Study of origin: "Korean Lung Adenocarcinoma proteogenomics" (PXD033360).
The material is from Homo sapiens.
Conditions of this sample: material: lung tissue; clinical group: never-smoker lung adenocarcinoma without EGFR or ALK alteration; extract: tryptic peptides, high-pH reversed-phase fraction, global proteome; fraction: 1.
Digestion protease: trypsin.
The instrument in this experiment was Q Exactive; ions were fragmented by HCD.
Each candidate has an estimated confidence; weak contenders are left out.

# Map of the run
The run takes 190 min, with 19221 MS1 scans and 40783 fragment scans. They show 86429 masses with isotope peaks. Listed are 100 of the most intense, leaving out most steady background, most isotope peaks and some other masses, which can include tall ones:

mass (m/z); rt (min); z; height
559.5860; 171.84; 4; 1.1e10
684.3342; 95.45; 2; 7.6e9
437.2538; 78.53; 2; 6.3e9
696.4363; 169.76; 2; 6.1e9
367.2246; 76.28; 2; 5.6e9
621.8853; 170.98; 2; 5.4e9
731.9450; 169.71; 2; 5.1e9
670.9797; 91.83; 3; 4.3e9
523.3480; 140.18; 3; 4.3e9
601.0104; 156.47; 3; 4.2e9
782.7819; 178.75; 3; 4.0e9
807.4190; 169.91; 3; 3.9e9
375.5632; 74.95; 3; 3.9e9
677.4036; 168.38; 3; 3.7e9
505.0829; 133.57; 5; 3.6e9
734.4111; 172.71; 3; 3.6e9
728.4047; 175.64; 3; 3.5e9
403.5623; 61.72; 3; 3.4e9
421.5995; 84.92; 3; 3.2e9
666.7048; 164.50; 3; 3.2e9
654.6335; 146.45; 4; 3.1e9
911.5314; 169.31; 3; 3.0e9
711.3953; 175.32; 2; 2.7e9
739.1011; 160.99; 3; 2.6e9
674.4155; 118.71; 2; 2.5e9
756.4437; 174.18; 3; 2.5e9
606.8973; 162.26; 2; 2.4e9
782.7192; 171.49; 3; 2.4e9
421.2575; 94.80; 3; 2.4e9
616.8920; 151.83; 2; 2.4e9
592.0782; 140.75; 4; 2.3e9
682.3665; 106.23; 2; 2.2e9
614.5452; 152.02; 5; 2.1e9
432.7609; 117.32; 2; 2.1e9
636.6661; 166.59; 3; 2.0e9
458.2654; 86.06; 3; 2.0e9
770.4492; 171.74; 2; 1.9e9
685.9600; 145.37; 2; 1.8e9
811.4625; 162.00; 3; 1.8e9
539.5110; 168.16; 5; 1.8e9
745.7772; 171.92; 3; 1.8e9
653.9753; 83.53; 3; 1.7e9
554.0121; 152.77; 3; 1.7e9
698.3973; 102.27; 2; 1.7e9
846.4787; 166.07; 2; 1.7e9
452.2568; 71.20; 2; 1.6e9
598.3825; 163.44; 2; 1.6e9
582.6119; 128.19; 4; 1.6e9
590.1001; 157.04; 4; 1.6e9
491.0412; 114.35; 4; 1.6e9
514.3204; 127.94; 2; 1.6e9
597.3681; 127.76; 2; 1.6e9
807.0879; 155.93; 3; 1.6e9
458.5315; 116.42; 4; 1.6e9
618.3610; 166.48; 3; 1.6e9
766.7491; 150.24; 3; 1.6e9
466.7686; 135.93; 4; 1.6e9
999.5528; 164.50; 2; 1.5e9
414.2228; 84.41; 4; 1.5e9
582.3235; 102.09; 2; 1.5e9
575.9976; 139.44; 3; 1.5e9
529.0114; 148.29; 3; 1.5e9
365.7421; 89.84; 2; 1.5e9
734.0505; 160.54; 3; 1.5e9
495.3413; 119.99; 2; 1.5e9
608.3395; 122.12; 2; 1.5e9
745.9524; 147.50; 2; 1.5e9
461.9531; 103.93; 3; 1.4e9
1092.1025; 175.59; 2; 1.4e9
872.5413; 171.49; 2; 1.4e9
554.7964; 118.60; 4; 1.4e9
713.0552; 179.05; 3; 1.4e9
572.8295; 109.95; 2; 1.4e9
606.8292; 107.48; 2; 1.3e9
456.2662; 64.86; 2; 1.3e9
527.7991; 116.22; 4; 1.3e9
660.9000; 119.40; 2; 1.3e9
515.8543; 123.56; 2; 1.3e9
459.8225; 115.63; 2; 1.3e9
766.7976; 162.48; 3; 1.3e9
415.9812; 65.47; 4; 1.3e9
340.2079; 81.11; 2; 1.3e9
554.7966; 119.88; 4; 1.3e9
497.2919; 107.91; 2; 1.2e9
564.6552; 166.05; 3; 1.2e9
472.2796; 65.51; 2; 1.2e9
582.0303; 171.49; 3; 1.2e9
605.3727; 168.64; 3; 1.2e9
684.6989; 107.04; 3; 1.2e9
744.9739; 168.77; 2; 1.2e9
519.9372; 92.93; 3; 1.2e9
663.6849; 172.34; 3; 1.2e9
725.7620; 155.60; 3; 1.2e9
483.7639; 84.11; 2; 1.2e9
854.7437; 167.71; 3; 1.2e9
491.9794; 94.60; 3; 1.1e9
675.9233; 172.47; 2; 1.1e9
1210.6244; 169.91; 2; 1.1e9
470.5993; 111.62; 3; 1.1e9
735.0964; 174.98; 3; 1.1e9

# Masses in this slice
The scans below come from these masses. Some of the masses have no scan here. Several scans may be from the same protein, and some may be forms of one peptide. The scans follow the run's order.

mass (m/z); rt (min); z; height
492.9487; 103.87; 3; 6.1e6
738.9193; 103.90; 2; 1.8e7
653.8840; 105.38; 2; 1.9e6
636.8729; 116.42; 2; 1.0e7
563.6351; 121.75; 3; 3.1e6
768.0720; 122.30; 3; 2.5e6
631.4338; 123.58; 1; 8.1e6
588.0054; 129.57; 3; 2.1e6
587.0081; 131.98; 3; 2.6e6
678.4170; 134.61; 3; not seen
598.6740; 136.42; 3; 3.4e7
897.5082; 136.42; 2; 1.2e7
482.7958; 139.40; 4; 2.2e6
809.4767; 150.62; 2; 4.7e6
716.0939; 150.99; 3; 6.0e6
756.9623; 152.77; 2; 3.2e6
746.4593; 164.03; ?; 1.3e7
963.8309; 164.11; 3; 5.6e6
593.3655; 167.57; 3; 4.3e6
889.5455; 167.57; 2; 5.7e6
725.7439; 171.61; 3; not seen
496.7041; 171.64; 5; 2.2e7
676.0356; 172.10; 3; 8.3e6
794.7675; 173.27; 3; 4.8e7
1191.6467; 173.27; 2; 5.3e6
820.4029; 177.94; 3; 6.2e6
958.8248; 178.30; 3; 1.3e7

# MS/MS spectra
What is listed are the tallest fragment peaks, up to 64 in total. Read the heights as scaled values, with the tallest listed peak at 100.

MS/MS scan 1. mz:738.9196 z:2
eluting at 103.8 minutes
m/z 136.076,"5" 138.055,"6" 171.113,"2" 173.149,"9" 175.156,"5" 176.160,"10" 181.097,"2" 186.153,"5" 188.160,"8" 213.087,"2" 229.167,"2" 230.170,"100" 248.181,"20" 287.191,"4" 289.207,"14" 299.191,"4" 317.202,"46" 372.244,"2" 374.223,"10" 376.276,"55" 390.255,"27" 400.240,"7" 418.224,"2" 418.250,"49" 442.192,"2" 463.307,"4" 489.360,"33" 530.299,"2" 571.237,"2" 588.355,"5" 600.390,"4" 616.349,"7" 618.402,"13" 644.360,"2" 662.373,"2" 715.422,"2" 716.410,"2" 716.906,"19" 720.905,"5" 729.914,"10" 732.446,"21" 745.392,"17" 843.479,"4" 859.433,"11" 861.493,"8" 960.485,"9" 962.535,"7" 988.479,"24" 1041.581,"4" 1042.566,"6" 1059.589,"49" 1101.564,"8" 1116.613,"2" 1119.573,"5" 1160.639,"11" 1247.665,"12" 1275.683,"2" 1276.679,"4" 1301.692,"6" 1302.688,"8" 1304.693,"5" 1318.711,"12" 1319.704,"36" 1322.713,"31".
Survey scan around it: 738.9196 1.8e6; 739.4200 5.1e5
Ions assigned: 376.276 y1 +K[+229.1629], 489.360 y2 +L, 618.402 y3 +E, 732.446 y4 +N, 861.493 y5 +E, 962.535 y6 +T, 1059.589 y7 +P, 530.299 y7++, 1160.639 y8 +T, 317.202 b1 +[+229.1629]-S, 418.250 b2 +T, 616.349 b4 +PT, 745.392 b5 +E, 859.433 b6 +N, 988.479 b7 +E, 1101.564 b8 +L, 600.390 y3-H2O, 715.422 y4-NH3, 843.479 y5-H2O, 1041.581 y7-H2O, 1042.566 y7-NH3, 400.240 b2-H2O, 289.207 a1, 390.255 a2, 588.355 a4, 960.485 a7, 729.914 precursor-H2O++, 442.192 PTEN internal, 571.237 PTENE internal, 230.170 cleaved tag
Possible identities:
  [+229.1629]-STPTENELK[+229.1629] (0.99)
From: Trafficking protein particle complex subunit 2-like protein (TRAPPC2L, Q9UL33)

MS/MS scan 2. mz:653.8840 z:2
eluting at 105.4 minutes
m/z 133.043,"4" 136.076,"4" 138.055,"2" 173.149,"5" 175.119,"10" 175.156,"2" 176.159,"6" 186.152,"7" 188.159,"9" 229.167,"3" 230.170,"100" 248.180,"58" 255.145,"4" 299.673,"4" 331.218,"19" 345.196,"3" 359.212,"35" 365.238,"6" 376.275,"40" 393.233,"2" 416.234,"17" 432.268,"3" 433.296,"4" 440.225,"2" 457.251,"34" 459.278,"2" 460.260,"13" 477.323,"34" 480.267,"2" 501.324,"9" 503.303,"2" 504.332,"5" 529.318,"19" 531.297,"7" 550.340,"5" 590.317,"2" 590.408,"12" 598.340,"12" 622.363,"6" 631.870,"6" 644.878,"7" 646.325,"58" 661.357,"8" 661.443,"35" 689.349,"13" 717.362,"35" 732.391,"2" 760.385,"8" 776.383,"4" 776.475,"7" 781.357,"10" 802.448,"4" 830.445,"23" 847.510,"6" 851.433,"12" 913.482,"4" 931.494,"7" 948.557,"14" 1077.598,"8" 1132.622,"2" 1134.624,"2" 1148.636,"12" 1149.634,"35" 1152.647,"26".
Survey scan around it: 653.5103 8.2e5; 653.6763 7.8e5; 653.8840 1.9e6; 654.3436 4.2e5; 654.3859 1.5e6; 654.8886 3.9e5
Ions assigned: 376.275 y1 +K[+229.1629], 477.323 y2 +T, 590.408 y3 +I, 661.443 y4 +A, 776.475 y5 +D, 847.510 y6 +A, 948.557 y7 +T, 359.212 b1 +[+229.1629]-E, 460.260 b2 +T, 531.297 b3 +A, 646.325 b4 +D, 717.362 b5 +A, 830.445 b6 +I, 931.494 b7 +T, 913.482 b7-H2O, 331.218 a1, 432.268 a2, 503.303 a3, 802.448 a6, 644.878 precursor-H2O++, 230.170 cleaved tag
Possible identities:
  [+229.1629]-ETADAITK[+229.1629] (0.99)
From: Receptor expression-enhancing protein 5 (REEP5, Q00765)

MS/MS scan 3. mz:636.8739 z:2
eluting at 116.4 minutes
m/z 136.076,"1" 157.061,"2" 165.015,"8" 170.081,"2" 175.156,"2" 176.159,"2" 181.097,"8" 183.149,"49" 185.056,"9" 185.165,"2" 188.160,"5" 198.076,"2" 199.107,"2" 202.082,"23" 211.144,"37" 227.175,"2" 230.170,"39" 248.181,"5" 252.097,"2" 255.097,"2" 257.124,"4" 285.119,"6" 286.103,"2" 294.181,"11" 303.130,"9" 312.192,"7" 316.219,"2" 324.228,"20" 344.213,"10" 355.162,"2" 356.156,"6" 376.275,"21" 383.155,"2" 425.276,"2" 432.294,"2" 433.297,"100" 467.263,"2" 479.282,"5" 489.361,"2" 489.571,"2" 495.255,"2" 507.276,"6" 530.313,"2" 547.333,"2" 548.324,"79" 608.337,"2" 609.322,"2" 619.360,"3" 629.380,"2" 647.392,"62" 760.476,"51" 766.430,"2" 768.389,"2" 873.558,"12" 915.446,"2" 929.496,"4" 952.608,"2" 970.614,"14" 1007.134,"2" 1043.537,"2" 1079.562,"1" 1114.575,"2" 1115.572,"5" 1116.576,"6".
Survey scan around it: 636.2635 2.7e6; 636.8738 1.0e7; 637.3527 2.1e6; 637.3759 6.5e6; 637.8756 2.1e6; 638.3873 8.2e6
Ions assigned: 376.275 y1 +K[+229.1629], 433.297 y2 +G, 548.324 y3 +D, 647.392 y4 +V, 760.476 y5 +L, 873.558 y6 +I, 970.614 y7 +P, 202.082 b2 +SN, 303.130 b3 +T, 530.313 y3-H2O, 629.380 y4-H2O, 952.608 y7-H2O, 185.056 b2-NH3, 285.119 b3-H2O, 286.103 b3-NH3, 383.155 b4-NH3, 495.255 b5-H2O, 608.337 b6-H2O, 609.322 b6-NH3, 181.097 TP-H2O internal, 183.149 PI-CO internal, 199.107 TP internal, 211.144 PI internal, 227.175 IL internal, 294.181 TPI-H2O internal, 312.192 TPI internal, 324.228 PIL internal, 425.276 TPIL internal, 230.170 cleaved tag
Possible identities:
  SNTPILVDGK[+229.1629] (0.99)
From: Glucose-6-phosphate isomerase (GPI, P06744)

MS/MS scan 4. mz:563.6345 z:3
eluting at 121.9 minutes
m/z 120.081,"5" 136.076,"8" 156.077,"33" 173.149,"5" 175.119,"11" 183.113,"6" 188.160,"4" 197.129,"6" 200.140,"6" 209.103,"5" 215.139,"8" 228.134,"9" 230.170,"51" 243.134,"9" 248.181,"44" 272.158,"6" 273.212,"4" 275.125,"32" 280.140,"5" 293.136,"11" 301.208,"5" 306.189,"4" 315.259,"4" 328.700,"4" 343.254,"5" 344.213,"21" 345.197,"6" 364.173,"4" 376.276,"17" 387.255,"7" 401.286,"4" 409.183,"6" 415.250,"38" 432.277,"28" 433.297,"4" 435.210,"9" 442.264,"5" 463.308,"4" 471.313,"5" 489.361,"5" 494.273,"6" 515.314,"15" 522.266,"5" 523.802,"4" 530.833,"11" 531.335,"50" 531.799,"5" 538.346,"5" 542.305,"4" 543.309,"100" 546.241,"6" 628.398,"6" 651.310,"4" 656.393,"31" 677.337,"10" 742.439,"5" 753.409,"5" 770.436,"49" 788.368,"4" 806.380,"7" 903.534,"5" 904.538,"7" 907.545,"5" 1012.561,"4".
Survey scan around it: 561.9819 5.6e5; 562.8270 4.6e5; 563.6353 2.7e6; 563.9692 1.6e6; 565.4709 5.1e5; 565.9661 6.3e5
Ions assigned: 156.077 y1 +H, 293.136 y2 +H, 364.173 y3 +A, 435.210 y4 +A, 677.337 y6 +LE, 806.380 y7 +E, 344.213 b1 +[+229.1629]-N, 415.250 b2 +A, 543.309 b3 +Q, 656.393 b4 +L, 770.436 b5 +N, 1012.561 b7 +IE, 275.125 y2-H2O, 546.241 y5-H2O, 788.368 y7-H2O, 753.409 b5-NH3, 387.255 a2, 515.314 a3, 628.398 a4, 742.439 a5, 200.140 LN-CO internal, 209.103 AH internal, 215.139 IE-CO internal, 228.134 LN internal, 243.134 IE internal, 280.140 AAH internal, 409.183 EAAH internal, 230.170 cleaved tag
Possible identities:
  [+229.1629]-NAQLNIELEAAHH (0.99)
From: Nicotinamide phosphoribosyltransferase (NAMPT, P43490)

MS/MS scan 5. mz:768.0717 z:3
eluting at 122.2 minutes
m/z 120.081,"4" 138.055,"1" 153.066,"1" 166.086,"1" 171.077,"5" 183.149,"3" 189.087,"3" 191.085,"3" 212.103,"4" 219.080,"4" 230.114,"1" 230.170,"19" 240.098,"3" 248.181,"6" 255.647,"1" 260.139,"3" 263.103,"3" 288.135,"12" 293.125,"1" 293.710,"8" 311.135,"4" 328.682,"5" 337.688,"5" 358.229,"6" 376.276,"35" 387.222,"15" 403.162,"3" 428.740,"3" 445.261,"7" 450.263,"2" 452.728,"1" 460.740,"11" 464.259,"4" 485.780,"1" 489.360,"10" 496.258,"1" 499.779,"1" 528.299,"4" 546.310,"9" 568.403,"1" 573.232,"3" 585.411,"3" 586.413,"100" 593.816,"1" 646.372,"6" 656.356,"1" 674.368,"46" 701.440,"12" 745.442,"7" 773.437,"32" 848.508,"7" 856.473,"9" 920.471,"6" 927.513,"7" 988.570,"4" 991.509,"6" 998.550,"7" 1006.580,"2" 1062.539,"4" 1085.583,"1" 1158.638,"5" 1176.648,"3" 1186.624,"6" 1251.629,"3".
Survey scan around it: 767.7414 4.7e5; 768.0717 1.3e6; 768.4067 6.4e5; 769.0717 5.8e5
Ions assigned: 376.276 y1 +K[+229.1629], 489.360 y2 +L, 586.413 y3 +P, 293.710 y3++, 701.440 y4 +D, 848.508 y5 +F, 1006.580 y7 +SA, 358.229 b1 +[+229.1629]-Q, 445.261 b2 +S, 546.310 b3 +T, 674.368 b4 +Q, 773.437 b5 +V, 920.471 b6 +M[+15.9949], 991.509 b7 +A, 1062.539 b8 +A, 568.403 y3-H2O, 988.570 y7-H2O, 1176.648 y9-CH4SO, 528.299 b3-H2O, 856.473 b6-CH4SO, 927.513 b7-CH4SO, 998.550 b8-CH4SO, 1085.583 b9-CH4SO, 646.372 a4, 745.442 a5, 171.077 ST-H2O internal, 189.087 ST internal, 191.085 M[+15.9949]A-CO internal, 212.103 TQ-H2O internal, 219.080 M[+15.9949]A internal, 230.114 TQ internal, 263.103 FD internal, 120.081 imm. F, 230.170 cleaved tag
Possible identities:
  [+229.1629]-QSTQVM[+15.9949]AASM[+15.9949]SAFDPLK[+229.1629] (0.90)
From: Protein TFG (TFG, Q92734)

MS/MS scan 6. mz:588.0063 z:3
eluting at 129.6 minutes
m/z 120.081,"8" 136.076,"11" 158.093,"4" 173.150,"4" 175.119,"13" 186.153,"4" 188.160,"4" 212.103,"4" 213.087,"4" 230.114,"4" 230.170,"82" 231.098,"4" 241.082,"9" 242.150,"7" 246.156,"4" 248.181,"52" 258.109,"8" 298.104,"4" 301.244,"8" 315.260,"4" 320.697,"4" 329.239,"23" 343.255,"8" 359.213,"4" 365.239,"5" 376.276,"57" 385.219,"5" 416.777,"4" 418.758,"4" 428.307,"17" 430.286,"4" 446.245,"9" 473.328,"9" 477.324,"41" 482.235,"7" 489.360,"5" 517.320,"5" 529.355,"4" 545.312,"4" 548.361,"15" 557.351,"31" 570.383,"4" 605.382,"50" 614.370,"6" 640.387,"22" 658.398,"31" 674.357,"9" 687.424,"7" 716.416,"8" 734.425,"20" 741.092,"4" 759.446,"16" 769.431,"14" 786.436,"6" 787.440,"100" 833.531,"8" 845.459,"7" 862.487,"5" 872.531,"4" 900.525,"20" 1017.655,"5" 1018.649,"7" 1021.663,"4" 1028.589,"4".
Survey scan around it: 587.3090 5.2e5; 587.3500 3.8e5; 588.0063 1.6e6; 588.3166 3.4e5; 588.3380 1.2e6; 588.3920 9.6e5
Ions assigned: 376.276 y1 +K[+229.1629], 477.324 y2 +T, 548.361 y3 +A, 605.382 y4 +G, 734.425 y5 +E, 862.487 y6 +Q, 329.239 b1 +[+229.1629]-V, 428.307 b2 +V, 557.351 b3 +E, 658.398 b4 +T, 787.440 b5 +E, 900.525 b6 +L, 1028.589 b7 +Q, 716.416 y5-H2O, 845.459 y6-NH3, 640.387 b4-H2O, 769.431 b5-H2O, 301.244 a1, 529.355 a3, 759.446 a5, 872.531 a6, 212.103 GAT-H2O internal, 213.087 ET-H2O internal, 230.114 GAT internal, 231.098 ET internal, 242.150 LQ internal, 258.109 QE internal, 230.170 cleaved tag
Possible identities:
  [+229.1629]-VVETELQEGATK[+229.1629] (0.99)
From: Biorientation of chromosomes in cell division protein 1-like 1 (BOD1L1, Q8NFC6)

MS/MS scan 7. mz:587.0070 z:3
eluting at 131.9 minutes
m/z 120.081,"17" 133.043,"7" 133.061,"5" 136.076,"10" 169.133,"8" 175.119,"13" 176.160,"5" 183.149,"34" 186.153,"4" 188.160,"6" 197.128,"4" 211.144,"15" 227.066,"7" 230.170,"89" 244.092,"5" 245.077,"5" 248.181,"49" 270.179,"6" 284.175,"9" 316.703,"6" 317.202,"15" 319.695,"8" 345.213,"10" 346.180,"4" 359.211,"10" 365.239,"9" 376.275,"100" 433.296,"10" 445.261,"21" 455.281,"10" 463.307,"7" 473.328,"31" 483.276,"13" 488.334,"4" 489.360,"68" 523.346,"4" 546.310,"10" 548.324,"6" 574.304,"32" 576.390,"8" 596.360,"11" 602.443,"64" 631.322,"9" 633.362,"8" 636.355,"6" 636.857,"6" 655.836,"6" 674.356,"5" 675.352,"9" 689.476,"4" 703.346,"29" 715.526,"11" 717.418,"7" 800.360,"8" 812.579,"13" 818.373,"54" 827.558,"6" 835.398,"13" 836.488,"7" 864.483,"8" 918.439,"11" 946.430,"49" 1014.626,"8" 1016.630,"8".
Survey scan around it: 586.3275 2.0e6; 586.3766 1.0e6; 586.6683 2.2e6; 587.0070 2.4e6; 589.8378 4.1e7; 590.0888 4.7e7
Ions assigned: 376.275 y1 +K[+229.1629], 489.360 y2 +I, 602.443 y3 +I, 715.526 y4 +I, 812.579 y5 +P, 317.202 b1 +[+229.1629]-S, 445.261 b2 +Q, 574.304 b3 +E, 703.346 b4 +E, 818.373 b5 +D, 946.430 b6 +Q, 800.360 b5-H2O, 546.310 a3, 675.352 a4, 918.439 a6, 183.149 PI-CO internal, 211.144 PI internal, 227.066 ED-H2O internal, 244.092 DQ internal, 245.077 ED internal, 230.170 cleaved tag
Possible identities:
  [+229.1629]-SQEEDQPIIIK[+229.1629] selected as M+1 (0.99)
From: Biorientation of chromosomes in cell division protein 1-like 1 (BOD1L1, Q8NFC6)

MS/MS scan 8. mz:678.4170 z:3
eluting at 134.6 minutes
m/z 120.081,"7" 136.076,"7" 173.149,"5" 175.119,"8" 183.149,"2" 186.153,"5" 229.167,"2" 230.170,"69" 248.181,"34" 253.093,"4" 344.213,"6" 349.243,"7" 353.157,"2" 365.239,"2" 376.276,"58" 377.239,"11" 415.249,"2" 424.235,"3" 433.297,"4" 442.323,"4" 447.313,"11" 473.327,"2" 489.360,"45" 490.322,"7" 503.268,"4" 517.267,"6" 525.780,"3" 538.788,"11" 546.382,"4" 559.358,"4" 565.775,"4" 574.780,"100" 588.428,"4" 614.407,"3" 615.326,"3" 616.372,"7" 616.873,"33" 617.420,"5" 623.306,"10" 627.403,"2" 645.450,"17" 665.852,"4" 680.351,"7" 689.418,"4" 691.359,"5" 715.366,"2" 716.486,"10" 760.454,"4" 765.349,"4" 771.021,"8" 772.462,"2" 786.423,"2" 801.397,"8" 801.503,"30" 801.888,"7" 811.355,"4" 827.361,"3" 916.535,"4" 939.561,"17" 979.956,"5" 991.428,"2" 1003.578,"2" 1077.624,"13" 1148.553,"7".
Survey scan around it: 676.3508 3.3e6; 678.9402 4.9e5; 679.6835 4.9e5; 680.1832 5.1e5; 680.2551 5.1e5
Ions assigned: 376.276 y1 +K[+229.1629], 447.313 y2 +A, 546.382 y3 +V, 617.420 y4 +A, 801.503 y6 +PS, 916.535 y7 +D, 772.462 y11++, 377.239 b1 +[+229.1629]-F, 490.322 b2 +L, 689.418 b4 +QA, 760.454 b5 +A, 559.358 b6++ +K[+229.1629], 616.873 b7++ +D, 344.213 y5-NH3++, 349.243 a1, 120.081 imm. F, 230.170 cleaved tag
Possible identities:
  [+229.1629]-FLQAAK[+229.1629]DPSAVAK[+229.1629] (0.99)
From: Glucose-6-phosphate isomerase (GPI, P06744)

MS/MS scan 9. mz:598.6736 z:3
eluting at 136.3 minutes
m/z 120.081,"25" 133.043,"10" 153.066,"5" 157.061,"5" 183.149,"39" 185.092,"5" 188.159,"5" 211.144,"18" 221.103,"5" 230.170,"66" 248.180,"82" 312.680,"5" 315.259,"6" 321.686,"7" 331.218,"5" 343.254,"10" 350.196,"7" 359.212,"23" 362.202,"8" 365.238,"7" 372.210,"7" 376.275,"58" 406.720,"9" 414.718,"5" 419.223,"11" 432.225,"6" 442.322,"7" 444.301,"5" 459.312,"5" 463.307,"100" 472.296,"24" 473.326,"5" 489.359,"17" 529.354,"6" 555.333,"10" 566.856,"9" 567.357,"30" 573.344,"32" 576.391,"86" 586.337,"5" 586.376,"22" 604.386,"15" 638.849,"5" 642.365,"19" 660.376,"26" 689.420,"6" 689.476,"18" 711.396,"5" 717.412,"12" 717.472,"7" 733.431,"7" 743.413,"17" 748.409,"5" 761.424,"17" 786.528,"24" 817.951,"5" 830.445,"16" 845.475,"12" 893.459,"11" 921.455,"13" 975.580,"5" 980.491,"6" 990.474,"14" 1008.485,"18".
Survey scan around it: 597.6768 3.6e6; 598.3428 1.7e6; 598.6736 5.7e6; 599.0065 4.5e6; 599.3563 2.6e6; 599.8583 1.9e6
Ions assigned: 376.275 y1 +K[+229.1629], 463.307 y2 +S, 576.391 y3 +I, 689.476 y4 +I, 786.528 y5 +P, 359.212 b1 +[+229.1629]-E, 472.296 b2 +L, 573.344 b3 +T, 660.376 b4 +S, 761.424 b5 +T, 921.455 b6 +C[+57.0215], 1008.485 b7 +S, 555.333 b3-H2O, 642.365 b4-H2O, 743.413 b5-H2O, 990.474 b7-H2O, 331.218 a1, 444.301 a2, 733.431 a5, 893.459 a6, 980.491 a7, 183.149 PI-CO internal, 185.092 SP internal, 211.144 PI internal, 133.043 imm. C(cam), 230.170 cleaved tag
Possible identities:
  [+229.1629]-ELTSTC[+57.0215]SPIISK[+229.1629] (0.99)
From: Heat shock 70 kDa protein 4 (HSPA4, P34932)

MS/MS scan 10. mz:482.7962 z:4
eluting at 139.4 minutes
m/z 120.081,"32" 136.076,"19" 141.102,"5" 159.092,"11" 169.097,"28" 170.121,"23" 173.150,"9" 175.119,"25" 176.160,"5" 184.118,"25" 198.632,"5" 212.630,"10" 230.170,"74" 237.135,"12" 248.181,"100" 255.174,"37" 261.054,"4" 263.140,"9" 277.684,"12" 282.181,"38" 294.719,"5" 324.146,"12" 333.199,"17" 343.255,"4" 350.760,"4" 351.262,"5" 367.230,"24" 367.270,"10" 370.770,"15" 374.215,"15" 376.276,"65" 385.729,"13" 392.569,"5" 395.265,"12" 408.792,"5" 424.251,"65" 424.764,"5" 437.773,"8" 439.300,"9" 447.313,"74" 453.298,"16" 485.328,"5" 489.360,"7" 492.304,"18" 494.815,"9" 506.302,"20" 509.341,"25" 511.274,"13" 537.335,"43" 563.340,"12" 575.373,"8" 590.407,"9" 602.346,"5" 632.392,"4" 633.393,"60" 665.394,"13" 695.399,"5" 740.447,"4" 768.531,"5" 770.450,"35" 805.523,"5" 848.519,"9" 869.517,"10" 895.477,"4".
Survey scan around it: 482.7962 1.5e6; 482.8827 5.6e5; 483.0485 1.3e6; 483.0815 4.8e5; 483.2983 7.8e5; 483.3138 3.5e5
Ions assigned: 376.276 y1 +K[+229.1629], 447.313 y2 +A, 633.393 y3 +W, 770.450 y4 +H, 385.729 y4++, 869.517 y5 +V, 632.392 y9++, 367.230 b1 +[+229.1629]-H, 184.118 b1++, 424.251 b2 +G, 212.630 b2++, 537.335 b3 +L, 665.394 b4 +Q, 333.199 b4++, 509.341 a3, 141.102 PA-CO internal, 169.097 PA internal, 237.135 VH internal, 282.181 PAL internal, 324.146 HW internal, 395.265 PALL internal, 159.092 imm. W, 230.170 cleaved tag
Possible identities:
  [+229.1629]-HGLQPALLVHWAK[+229.1629] (0.99)
From: RanBP2-like and GRIP domain-containing protein 3 (RGPD3, A6NKT7) (or a close relative)

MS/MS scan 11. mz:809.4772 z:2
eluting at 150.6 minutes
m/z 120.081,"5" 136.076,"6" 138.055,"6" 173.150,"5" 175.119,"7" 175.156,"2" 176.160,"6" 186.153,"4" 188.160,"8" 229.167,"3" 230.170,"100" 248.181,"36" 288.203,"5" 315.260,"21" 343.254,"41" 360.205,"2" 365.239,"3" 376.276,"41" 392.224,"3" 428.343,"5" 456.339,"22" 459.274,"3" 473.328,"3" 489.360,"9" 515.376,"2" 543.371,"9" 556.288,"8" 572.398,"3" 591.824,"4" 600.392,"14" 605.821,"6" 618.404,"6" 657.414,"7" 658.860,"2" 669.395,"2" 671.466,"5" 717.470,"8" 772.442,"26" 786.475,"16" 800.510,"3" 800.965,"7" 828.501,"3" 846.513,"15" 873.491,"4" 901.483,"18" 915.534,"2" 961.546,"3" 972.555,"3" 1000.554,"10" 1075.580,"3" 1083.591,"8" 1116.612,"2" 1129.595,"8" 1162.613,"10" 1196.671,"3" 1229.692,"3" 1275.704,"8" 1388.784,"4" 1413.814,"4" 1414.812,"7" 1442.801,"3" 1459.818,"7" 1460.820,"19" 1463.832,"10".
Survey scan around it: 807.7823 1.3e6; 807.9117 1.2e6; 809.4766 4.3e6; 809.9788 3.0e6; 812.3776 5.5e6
Ions assigned: 376.276 y1 +K[+229.1629], 489.360 y2 +I, 618.404 y3 +T[+27.9949], 717.470 y4 +V, 846.513 y5 +E, 961.546 y6 +D, 1075.580 y7 +N, 1162.613 y8 +S, 1275.704 y9 +L, 343.254 b1 +[+229.1629]-L, 456.339 b2 +L, 543.371 b3 +S, 657.414 b4 +N, 772.442 b5 +D, 901.483 b6 +E, 1000.554 b7 +V, 1129.595 b8 +T[+27.9949], 600.392 y3-H2O, 828.501 y5-H2O, 315.260 a1, 428.343 a2, 515.376 a3, 873.491 a6, 972.555 a7, 800.965 precursor-NH3++, 230.170 cleaved tag
Possible identities:
  [+229.1629]-LLSNDEVT[+27.9949]IK[+229.1629] (0.90)
From: Protein TFG (TFG, Q92734)

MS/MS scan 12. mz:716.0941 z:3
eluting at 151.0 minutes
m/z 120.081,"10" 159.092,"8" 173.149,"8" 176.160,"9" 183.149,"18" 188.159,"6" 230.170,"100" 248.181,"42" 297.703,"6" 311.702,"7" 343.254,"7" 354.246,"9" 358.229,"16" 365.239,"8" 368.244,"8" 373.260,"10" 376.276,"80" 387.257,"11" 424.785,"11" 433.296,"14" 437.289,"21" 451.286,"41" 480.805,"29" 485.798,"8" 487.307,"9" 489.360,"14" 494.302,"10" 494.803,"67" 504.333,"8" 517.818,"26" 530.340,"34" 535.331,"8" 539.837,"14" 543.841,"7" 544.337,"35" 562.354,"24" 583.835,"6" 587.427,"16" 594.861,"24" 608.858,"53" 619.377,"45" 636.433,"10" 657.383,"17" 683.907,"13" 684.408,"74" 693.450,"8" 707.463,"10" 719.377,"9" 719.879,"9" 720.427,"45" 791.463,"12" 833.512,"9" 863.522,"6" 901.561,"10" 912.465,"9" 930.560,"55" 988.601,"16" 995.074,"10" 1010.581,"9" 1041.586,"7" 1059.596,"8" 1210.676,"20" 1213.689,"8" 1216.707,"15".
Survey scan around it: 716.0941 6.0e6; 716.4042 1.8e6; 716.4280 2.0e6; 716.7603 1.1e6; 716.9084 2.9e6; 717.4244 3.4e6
Ions assigned: 376.276 y1 +K[+229.1629], 562.354 y2 +W, 619.377 y3 +G, 720.427 y4 +T, 833.512 y5 +L, 930.560 y6 +P, 1059.596 y7 +E, 587.427 b1 +[+229.1629]-K[+229.1629], 387.257 b2++ +W, 901.561 b3 +Q, 451.286 b3++, 988.601 b4 +S, 494.803 b4++, 544.337 b5++ +V, 1216.707 b6 +E, 608.858 b6++, 657.383 b7++ +P, 1041.586 y7-H2O, 485.798 b4-H2O++, 535.331 b5-H2O++, 159.092 imm. W, 230.170 cleaved tag
Possible identities:
  [+229.1629]-K[+229.1629]WQSVEPLTGWK[+229.1629] (0.99)
From: Thioredoxin-related transmembrane protein 4 (TMX4, Q9H1E5)

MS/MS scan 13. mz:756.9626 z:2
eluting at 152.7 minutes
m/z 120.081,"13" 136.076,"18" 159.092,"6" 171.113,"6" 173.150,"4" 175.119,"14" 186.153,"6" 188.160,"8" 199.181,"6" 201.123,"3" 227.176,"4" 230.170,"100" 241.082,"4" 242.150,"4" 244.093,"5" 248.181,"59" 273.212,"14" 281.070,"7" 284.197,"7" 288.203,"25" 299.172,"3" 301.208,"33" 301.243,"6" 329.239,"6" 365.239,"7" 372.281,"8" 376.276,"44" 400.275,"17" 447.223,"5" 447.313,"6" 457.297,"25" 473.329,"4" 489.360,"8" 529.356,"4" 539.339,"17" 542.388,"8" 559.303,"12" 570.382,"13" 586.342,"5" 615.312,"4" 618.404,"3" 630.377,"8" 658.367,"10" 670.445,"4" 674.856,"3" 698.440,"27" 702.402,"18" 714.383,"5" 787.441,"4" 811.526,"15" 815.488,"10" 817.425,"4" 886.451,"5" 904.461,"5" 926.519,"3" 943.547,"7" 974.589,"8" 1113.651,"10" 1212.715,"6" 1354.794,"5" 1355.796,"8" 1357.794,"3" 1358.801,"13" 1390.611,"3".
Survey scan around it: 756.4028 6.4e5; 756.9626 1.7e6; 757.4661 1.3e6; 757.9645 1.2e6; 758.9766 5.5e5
Ions assigned: 376.276 y1 +K[+229.1629], 539.339 y2 +Y, 702.402 y3 +Y, 815.488 y4 +L, 943.547 y5 +Q, 1113.651 y7 +GL, 1212.715 y8 +V, 301.208 b1 +[+229.1629]-A, 400.275 b2 +V, 457.297 b3 +G, 570.382 b4 +L, 698.440 b5 +Q, 811.526 b6 +L, 974.589 b7 +Y, 926.519 y5-NH3, 273.212 a1, 372.281 a2, 542.388 a4, 670.445 a5, 299.172 GLQ internal, 136.076 imm. Y, 230.170 cleaved tag
Possible identities:
  [+229.1629]-AVGLQLYYK[+229.1629] (0.99)
From: Serpin B10 (SERPINB10, P48595)

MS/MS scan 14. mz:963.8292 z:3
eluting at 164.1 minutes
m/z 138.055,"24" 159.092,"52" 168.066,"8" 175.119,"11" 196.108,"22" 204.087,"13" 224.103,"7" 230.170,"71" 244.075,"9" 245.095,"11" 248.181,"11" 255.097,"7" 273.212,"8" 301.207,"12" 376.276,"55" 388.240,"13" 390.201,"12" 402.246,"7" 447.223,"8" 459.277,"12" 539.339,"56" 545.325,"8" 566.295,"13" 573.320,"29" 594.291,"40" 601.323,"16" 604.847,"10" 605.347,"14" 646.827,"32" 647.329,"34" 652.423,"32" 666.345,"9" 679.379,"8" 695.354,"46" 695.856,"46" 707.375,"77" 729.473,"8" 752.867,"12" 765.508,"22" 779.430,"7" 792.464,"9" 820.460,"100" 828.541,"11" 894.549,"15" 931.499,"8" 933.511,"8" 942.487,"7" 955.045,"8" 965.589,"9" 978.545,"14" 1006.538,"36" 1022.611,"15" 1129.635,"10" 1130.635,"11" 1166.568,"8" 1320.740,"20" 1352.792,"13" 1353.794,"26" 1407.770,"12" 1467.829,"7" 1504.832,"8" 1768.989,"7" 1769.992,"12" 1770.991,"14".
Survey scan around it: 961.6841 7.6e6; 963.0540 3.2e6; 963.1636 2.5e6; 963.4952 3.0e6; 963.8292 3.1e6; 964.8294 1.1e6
Ions assigned: 376.276 y1 +K[+229.1629], 539.339 y2 +Y, 652.423 y3 +L, 765.508 y4 +L, 894.549 y5 +E, 965.589 y6 +A, 1022.611 y7 +G, 1320.740 y10 +PSN, 1407.770 y11 +S, 1504.832 y12 +P, 390.201 b1 +[+229.1629]-C[+57.0215], 447.223 b2 +G, 594.291 b3 +F, 707.375 b4 +L, 820.460 b5 +L, 1006.538 b6 +W, 1166.568 b7 +C[+57.0215], 779.430 y13-H2O++, 566.295 a3, 679.379 a4, 792.464 a5, 978.545 a6, 159.092 imm. W, 230.170 cleaved tag
Possible identities:
  [+229.1629]-C[+57.0215]GFLLWC[+57.0215]M[+15.9949]APSPSNGAELLYK[+229.1629] selected as M+1 (0.85)
  anything else (0.15)
From: Receptor expression-enhancing protein 5 (REEP5, Q00765)

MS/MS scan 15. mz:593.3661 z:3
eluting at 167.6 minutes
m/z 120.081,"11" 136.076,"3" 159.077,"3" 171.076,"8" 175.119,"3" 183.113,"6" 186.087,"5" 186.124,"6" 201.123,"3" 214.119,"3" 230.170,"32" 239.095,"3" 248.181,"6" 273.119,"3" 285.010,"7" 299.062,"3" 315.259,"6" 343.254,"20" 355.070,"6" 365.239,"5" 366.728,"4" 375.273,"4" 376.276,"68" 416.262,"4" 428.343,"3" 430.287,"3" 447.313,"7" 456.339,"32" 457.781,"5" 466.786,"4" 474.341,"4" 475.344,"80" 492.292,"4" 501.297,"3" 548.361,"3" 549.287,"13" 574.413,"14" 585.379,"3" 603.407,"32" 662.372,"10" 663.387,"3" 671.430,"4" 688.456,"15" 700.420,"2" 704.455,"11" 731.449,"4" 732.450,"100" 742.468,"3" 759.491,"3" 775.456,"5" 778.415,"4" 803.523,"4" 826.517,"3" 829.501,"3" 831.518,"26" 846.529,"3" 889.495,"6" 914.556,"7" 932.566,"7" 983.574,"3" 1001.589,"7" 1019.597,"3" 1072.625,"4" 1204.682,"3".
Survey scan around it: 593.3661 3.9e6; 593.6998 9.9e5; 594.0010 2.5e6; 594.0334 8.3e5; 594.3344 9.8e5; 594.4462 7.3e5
Ions assigned: 376.276 y1 +K[+229.1629], 475.344 y2 +V, 574.413 y3 +V, 688.456 y4 +N, 759.491 y5 +A, 846.529 y6 +S, 343.254 b1 +[+229.1629]-L, 456.339 b2 +L, 603.407 b3 +F, 732.450 b4 +E, 831.518 b5 +V, 932.566 b6 +T, 1019.597 b7 +S, 1204.682 b9 +AN, 671.430 y4-NH3, 742.468 y5-NH3, 829.501 y6-NH3, 914.556 b6-H2O, 1001.589 b7-H2O, 1072.625 b8-H2O, 315.259 a1, 428.343 a2, 704.455 a4, 803.523 a5, 159.077 SA internal, 183.113 VT-H2O internal, 186.087 AN internal, 186.124 NV-CO internal, 201.123 VT internal, 214.119 NV internal, 273.119 SAN internal, 120.081 imm. F, 230.170 cleaved tag
Possible identities:
  [+229.1629]-LLFEVTSANVVK[+229.1629] (0.99)
From: Sorting nexin-21 (SNX21, Q969T3)

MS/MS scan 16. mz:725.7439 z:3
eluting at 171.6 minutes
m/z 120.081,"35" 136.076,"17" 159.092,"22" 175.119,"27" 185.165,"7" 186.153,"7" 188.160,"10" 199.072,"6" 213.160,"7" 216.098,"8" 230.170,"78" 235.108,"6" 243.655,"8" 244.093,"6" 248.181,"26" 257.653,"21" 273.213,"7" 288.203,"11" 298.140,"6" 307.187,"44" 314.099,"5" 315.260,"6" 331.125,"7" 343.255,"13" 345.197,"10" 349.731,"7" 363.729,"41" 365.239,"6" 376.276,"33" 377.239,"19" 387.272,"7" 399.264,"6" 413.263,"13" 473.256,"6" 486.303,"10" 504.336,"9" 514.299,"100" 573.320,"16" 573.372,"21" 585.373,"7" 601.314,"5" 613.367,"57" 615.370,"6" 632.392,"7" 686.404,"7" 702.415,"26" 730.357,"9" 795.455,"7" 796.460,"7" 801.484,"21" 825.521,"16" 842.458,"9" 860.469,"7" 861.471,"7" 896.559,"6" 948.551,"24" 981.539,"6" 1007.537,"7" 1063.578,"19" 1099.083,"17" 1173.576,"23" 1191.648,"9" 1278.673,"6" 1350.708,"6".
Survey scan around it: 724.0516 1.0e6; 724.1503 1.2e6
Ions assigned: 175.119 y1 +R, 387.272 y3 +LV, 573.372 y5 +SV, 702.415 y6 +E, 801.484 y7 +V, 948.551 y8 +F, 1063.578 y9 +D, 1191.648 y10 +Q, 1278.673 y11 +S, 377.239 b1 +[+229.1629]-F, 514.299 b2 +H, 257.653 b2++, 613.367 b3 +V, 307.187 b3++, 363.729 b4++ +L, 825.521 b5 +V, 413.263 b5++, 896.559 b6 +A, 486.303 a2, 585.373 a3, 185.165 VL-CO internal, 213.160 VL internal, 216.098 SQ internal, 244.093 QD internal, 331.125 SQD internal, 120.081 imm. F, 230.170 cleaved tag
Possible identities:
  [+229.1629]-FHVLVASQDFVESVLVR selected as M+1 (0.99)
From: Target of Myb1 membrane trafficking protein (TOM1, O60784)

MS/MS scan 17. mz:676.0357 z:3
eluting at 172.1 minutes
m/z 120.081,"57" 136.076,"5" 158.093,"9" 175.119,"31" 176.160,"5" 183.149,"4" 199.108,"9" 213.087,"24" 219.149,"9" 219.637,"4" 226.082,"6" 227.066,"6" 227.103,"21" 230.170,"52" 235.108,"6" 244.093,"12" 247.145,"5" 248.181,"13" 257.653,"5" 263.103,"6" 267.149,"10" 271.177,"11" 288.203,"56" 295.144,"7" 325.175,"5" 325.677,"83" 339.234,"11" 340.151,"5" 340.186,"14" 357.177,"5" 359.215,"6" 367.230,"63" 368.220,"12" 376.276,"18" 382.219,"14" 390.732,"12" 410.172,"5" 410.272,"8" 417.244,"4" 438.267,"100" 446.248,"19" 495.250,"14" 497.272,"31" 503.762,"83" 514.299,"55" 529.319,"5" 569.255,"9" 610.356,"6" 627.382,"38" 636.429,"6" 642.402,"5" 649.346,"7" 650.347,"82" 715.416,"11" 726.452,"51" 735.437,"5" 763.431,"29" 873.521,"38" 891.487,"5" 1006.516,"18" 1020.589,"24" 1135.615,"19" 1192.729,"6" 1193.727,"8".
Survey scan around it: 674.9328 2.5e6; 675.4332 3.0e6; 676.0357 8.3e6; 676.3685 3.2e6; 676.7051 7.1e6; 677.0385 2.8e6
Ions assigned: 175.119 y1 +R, 288.203 y2 +L, 417.244 y3 +E, 514.299 y4 +P, 257.653 y4++, 627.382 y5 +L, 726.452 y6 +V, 873.521 y7 +F, 1020.589 y8 +F, 1135.615 y9 +D, 367.230 b1 +[+229.1629]-H, 438.267 b2 +A, 219.637 b2++, 650.347 b4 +PD, 325.677 b4++, 763.431 b5 +L, 382.219 b5++, 891.487 b6 +Q, 446.248 b6++, 1006.516 b7 +D, 503.762 b7++, 158.093 y1-NH3, 271.177 y2-NH3, 497.272 y4-NH3, 610.356 y5-NH3, 495.250 b7-NH3++, 339.234 a1, 410.272 a2, 735.437 a5, 199.108 PE-CO internal, 213.087 PD internal, 219.149 FV-CO internal, 227.103 PE internal, 235.108 DF-CO internal, 244.093 QD internal, 247.145 FV internal, 263.103 DF internal, 267.149 FF-CO internal, 295.144 FF internal, 340.186 LPE internal, 357.177 DLQ internal, 410.172 DFF internal, 569.255 PDLQD internal, 120.081 imm. F, 230.170 cleaved tag
Possible identities:
  [+229.1629]-HAPDLQDFFVLPELR (0.99)
From: Sorting nexin-21 (SNX21, Q969T3)

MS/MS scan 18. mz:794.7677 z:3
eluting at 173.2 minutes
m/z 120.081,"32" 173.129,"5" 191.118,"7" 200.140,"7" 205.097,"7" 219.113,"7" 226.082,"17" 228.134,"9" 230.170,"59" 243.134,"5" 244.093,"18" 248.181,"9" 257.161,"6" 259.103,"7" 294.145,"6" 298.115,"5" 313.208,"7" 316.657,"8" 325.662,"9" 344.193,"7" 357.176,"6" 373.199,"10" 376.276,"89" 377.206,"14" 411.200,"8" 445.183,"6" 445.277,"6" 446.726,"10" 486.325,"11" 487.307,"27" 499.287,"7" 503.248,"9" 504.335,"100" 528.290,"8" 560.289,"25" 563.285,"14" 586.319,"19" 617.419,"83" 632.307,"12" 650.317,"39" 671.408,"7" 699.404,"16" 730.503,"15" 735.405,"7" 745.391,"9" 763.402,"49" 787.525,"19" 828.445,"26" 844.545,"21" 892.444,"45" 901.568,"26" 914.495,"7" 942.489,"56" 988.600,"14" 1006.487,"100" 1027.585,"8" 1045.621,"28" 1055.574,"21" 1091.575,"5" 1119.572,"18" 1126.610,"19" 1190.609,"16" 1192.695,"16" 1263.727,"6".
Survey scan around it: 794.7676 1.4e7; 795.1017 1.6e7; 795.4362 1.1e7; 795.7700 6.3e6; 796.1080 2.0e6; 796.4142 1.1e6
Ions assigned: 376.276 y1 +K[+229.1629], 504.335 y2 +Q, 617.419 y3 +L, 730.503 y4 +L, 787.525 y5 +G, 844.545 y6 +G, 901.568 y7 +G, 988.600 y8 +S, 1045.621 y9 +G, 1192.695 y10 +F, 1263.727 y11 +A, 377.206 b1 +[+229.1629]-M[+15.9949], 563.285 b2 +W, 650.317 b3 +S, 763.402 b4 +I, 892.444 b5 +E, 1006.487 b6 +N, 1119.572 b7 +I, 1190.609 b8 +A, 486.325 y2-H2O, 487.307 y2-NH3, 499.287 b2-CH4SO, 586.319 b3-CH4SO, 632.307 b3-H2O, 699.404 b4-CH4SO, 745.391 b4-H2O, 828.445 b5-CH4SO, 942.489 b6-CH4SO, 1055.574 b7-CH4SO, 1126.610 b8-CH4SO, 735.405 a4, 1091.575 a7, 191.118 AF-CO internal, 200.140 NI-CO internal, 205.097 FG internal, 219.113 AF internal, 226.082 EN-H2O internal, 228.134 NI internal, 243.134 IE internal, 244.093 EN internal, 259.103 GSGG internal, 357.176 IEN internal, 120.081 imm. F, 230.170 cleaved tag
Possible identities:
  [+229.1629]-M[+15.9949]WSIENIAFGSGGGLLQK[+229.1629] (0.99)
From: Nicotinamide phosphoribosyltransferase (NAMPT, P43490)

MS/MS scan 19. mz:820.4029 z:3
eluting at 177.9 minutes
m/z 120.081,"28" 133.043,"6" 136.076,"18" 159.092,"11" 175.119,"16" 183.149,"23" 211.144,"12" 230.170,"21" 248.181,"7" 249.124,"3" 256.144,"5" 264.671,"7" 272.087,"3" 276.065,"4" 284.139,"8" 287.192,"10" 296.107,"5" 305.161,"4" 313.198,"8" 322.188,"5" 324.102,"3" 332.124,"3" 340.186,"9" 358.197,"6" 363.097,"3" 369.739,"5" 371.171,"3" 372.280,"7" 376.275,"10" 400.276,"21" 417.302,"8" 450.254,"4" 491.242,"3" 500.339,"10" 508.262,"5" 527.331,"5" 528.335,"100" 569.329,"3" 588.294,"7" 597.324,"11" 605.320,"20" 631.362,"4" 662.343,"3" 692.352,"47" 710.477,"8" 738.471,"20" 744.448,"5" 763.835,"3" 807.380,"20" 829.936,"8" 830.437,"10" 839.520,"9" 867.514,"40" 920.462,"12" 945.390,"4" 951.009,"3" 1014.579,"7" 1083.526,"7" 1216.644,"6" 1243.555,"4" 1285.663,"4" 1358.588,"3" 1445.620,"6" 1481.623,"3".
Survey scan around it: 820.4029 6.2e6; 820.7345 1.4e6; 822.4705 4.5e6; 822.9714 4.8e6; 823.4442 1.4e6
Ions assigned: 175.119 y1 +R, 322.188 y2 +F, 508.262 y3 +W, 605.320 y4 +P, 692.352 y5 +S, 807.380 y6 +D, 920.462 y7 +L, 1083.526 y8 +Y, 1243.555 y9 +C[+57.0215], 1358.588 y10 +D, 1445.620 y11 +S, 287.192 b1 +[+229.1629]-G, 400.276 b2 +L, 528.335 b3 +Q, 738.471 b5 +PL, 867.514 b6 +E, 1014.579 b7 +F, 1216.644 b9 +SD, 305.161 y2-NH3, 491.242 y3-NH3, 588.294 y4-NH3, 372.280 a2, 500.339 a3, 710.477 a5, 839.520 a6, 183.149 PL-CO internal, 211.144 PL internal, 256.144 PW-CO internal, 276.065 DC[+57.0215] internal, 284.139 PW internal, 296.107 C[+57.0215]Y-CO internal, 324.102 C[+57.0215]Y internal, 340.186 PLE internal, 363.097 SDC[+57.0215] internal, 371.171 SPW internal, 120.081 imm. F, 133.043 imm. C(cam), 136.076 imm. Y, 159.092 imm. W, 230.170 cleaved tag
Possible identities:
  [+229.1629]-GLQPLEFSDC[+57.0215]YLDSPWFR (0.99)
From: Rho GTPase-activating protein 10 (ARHGAP10, A1A4S6)

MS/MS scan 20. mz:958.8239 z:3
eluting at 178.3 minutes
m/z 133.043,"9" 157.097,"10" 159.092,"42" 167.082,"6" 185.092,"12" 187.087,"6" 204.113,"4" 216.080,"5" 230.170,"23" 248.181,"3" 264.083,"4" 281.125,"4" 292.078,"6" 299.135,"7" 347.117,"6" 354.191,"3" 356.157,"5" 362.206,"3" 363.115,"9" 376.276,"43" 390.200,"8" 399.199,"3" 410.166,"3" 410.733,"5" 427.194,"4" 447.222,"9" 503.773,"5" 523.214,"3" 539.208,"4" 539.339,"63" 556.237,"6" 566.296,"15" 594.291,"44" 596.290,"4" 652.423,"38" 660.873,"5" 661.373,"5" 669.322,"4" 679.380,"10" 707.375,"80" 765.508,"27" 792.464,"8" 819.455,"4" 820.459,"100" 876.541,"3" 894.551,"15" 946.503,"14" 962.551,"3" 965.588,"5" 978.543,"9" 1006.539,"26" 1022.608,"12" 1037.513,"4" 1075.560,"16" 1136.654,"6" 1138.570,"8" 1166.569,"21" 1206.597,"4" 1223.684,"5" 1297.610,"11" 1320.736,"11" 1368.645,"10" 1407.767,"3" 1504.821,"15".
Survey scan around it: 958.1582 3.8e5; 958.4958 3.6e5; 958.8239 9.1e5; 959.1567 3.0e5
Ions assigned: 376.276 y1 +K[+229.1629], 539.339 y2 +Y, 652.423 y3 +L, 765.508 y4 +L, 894.551 y5 +E, 965.588 y6 +A, 1022.608 y7 +G, 1136.654 y8 +N, 1223.684 y9 +S, 1320.736 y10 +P, 660.873 y10++, 1407.767 y11 +S, 1504.821 y12 +P, 390.200 b1 +[+229.1629]-C[+57.0215], 447.222 b2 +G, 594.291 b3 +F, 707.375 b4 +L, 820.459 b5 +L, 1006.539 b6 +W, 1166.569 b7 +C[+57.0215], 1297.610 b8 +M, 1368.645 b9 +A, 876.541 y5-H2O, 362.206 a1, 566.296 a3, 679.380 a4, 792.464 a5, 978.543 a6, 1138.570 a7, 157.097 PS-CO internal, 167.082 PS-H2O internal, 185.092 PS internal, 264.083 C[+57.0215]M-CO internal, 281.125 PSN-H2O internal, 292.078 C[+57.0215]M internal, 299.135 PSN internal, 347.117 WC[+57.0215] internal, 356.157 PSNG internal, 363.115 C[+57.0215]MA internal, 427.194 PSNGA internal, 556.237 PSNGAE internal, 133.043 imm. C(cam), 159.092 imm. W, 230.170 cleaved tag, 661.373 y10++ M+1
Possible identities:
  [+229.1629]-C[+57.0215]GFLLWC[+57.0215]MAPSPSNGAELLYK[+229.1629] selected as M+2 (0.99)
From: Receptor expression-enhancing protein 5 (REEP5, Q00765)

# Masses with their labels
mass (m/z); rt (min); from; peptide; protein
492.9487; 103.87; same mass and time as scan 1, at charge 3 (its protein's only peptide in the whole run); [+229.1629]-STPTENELK[+229.1629]; TRAPPC2L (rests on one peptide)
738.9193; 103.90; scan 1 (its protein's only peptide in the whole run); [+229.1629]-STPTENELK[+229.1629]; TRAPPC2L (rests on one peptide)
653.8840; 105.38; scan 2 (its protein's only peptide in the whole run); [+229.1629]-ETADAITK[+229.1629]; REEP5 (rests on one peptide)
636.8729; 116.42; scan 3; SNTPILVDGK[+229.1629]; GPI
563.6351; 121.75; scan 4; [+229.1629]-NAQLNIELEAAHH; NAMPT
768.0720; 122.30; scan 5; [+229.1629]-QSTQVM[+15.9949]AASM[+15.9949]SAFDPLK[+229.1629]; TFG
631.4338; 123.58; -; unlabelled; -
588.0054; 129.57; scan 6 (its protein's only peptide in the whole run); [+229.1629]-VVETELQEGATK[+229.1629]; BOD1L1 (rests on one peptide)
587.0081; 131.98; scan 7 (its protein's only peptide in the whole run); [+229.1629]-SQEEDQPIIIK[+229.1629] selected as M+1; BOD1L1 (rests on one peptide)
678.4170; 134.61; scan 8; [+229.1629]-FLQAAK[+229.1629]DPSAVAK[+229.1629]; GPI
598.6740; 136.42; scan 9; [+229.1629]-ELTSTC[+57.0215]SPIISK[+229.1629]; HSPA4
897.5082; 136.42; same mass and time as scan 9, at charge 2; [+229.1629]-ELTSTC[+57.0215]SPIISK[+229.1629]; HSPA4
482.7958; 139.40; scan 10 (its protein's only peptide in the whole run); [+229.1629]-HGLQPALLVHWAK[+229.1629]; RGPD3 (or a close relative) (rests on one peptide)
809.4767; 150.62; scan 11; [+229.1629]-LLSNDEVT[+27.9949]IK[+229.1629]; TFG
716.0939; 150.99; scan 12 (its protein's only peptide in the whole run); [+229.1629]-K[+229.1629]WQSVEPLTGWK[+229.1629]; TMX4 (rests on one peptide)
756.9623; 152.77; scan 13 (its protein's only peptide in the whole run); [+229.1629]-AVGLQLYYK[+229.1629]; SERPINB10 (rests on one peptide)
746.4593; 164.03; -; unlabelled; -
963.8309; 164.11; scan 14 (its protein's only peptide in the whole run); [+229.1629]-C[+57.0215]GFLLWC[+57.0215]M[+15.9949]APSPSNGAELLYK[+229.1629] selected as M+1; REEP5 (rests on one peptide)
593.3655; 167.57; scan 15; [+229.1629]-LLFEVTSANVVK[+229.1629]; SNX21
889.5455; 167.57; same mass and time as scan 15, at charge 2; [+229.1629]-LLFEVTSANVVK[+229.1629]; SNX21
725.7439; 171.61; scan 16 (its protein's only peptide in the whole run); [+229.1629]-FHVLVASQDFVESVLVR selected as M+1; TOM1 (rests on one peptide)
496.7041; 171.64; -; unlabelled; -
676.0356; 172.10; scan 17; [+229.1629]-HAPDLQDFFVLPELR; SNX21
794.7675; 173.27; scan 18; [+229.1629]-M[+15.9949]WSIENIAFGSGGGLLQK[+229.1629]; NAMPT
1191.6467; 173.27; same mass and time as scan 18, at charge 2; [+229.1629]-M[+15.9949]WSIENIAFGSGGGLLQK[+229.1629]; NAMPT
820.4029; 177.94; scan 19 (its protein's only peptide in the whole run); [+229.1629]-GLQPLEFSDC[+57.0215]YLDSPWFR; ARHGAP10 (rests on one peptide)
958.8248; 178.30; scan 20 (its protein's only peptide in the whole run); [+229.1629]-C[+57.0215]GFLLWC[+57.0215]MAPSPSNGAELLYK[+229.1629] selected as M+2; REEP5 (rests on one peptide)

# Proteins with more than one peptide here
- Scans 2, 14 and 20: 2 peptides of Receptor expression-enhancing protein 5 (REEP5, Q00765). These scans cover residues 118-138 and 165-172 of its 189 residues.
- Scans 3 and 8: 2 peptides of Glucose-6-phosphate isomerase (GPI, P06744). These scans cover residues 107-116 and 229-241 of its 558 residues.
- Scans 4 and 18: 2 peptides of Nicotinamide phosphoribosyltransferase (NAMPT, P43490). These scans cover residues 372-389 and 479-491 of its 491 residues.
- Scans 5 and 11: 2 peptides of Protein TFG (TFG, Q92734). These scans cover residues 48-57 and 156-172 of its 400 residues.
- Scans 6 and 7: 2 peptides of Biorientation of chromosomes in cell division protein 1-like 1 (BOD1L1, Q8NFC6). These scans cover residues 923-934 and 2862-2872 of its 3051 residues.
- Scans 15 and 17: 2 peptides of Sorting nexin-21 (SNX21, Q969T3). These scans cover residues 131-142 and 231-245 of its 373 residues.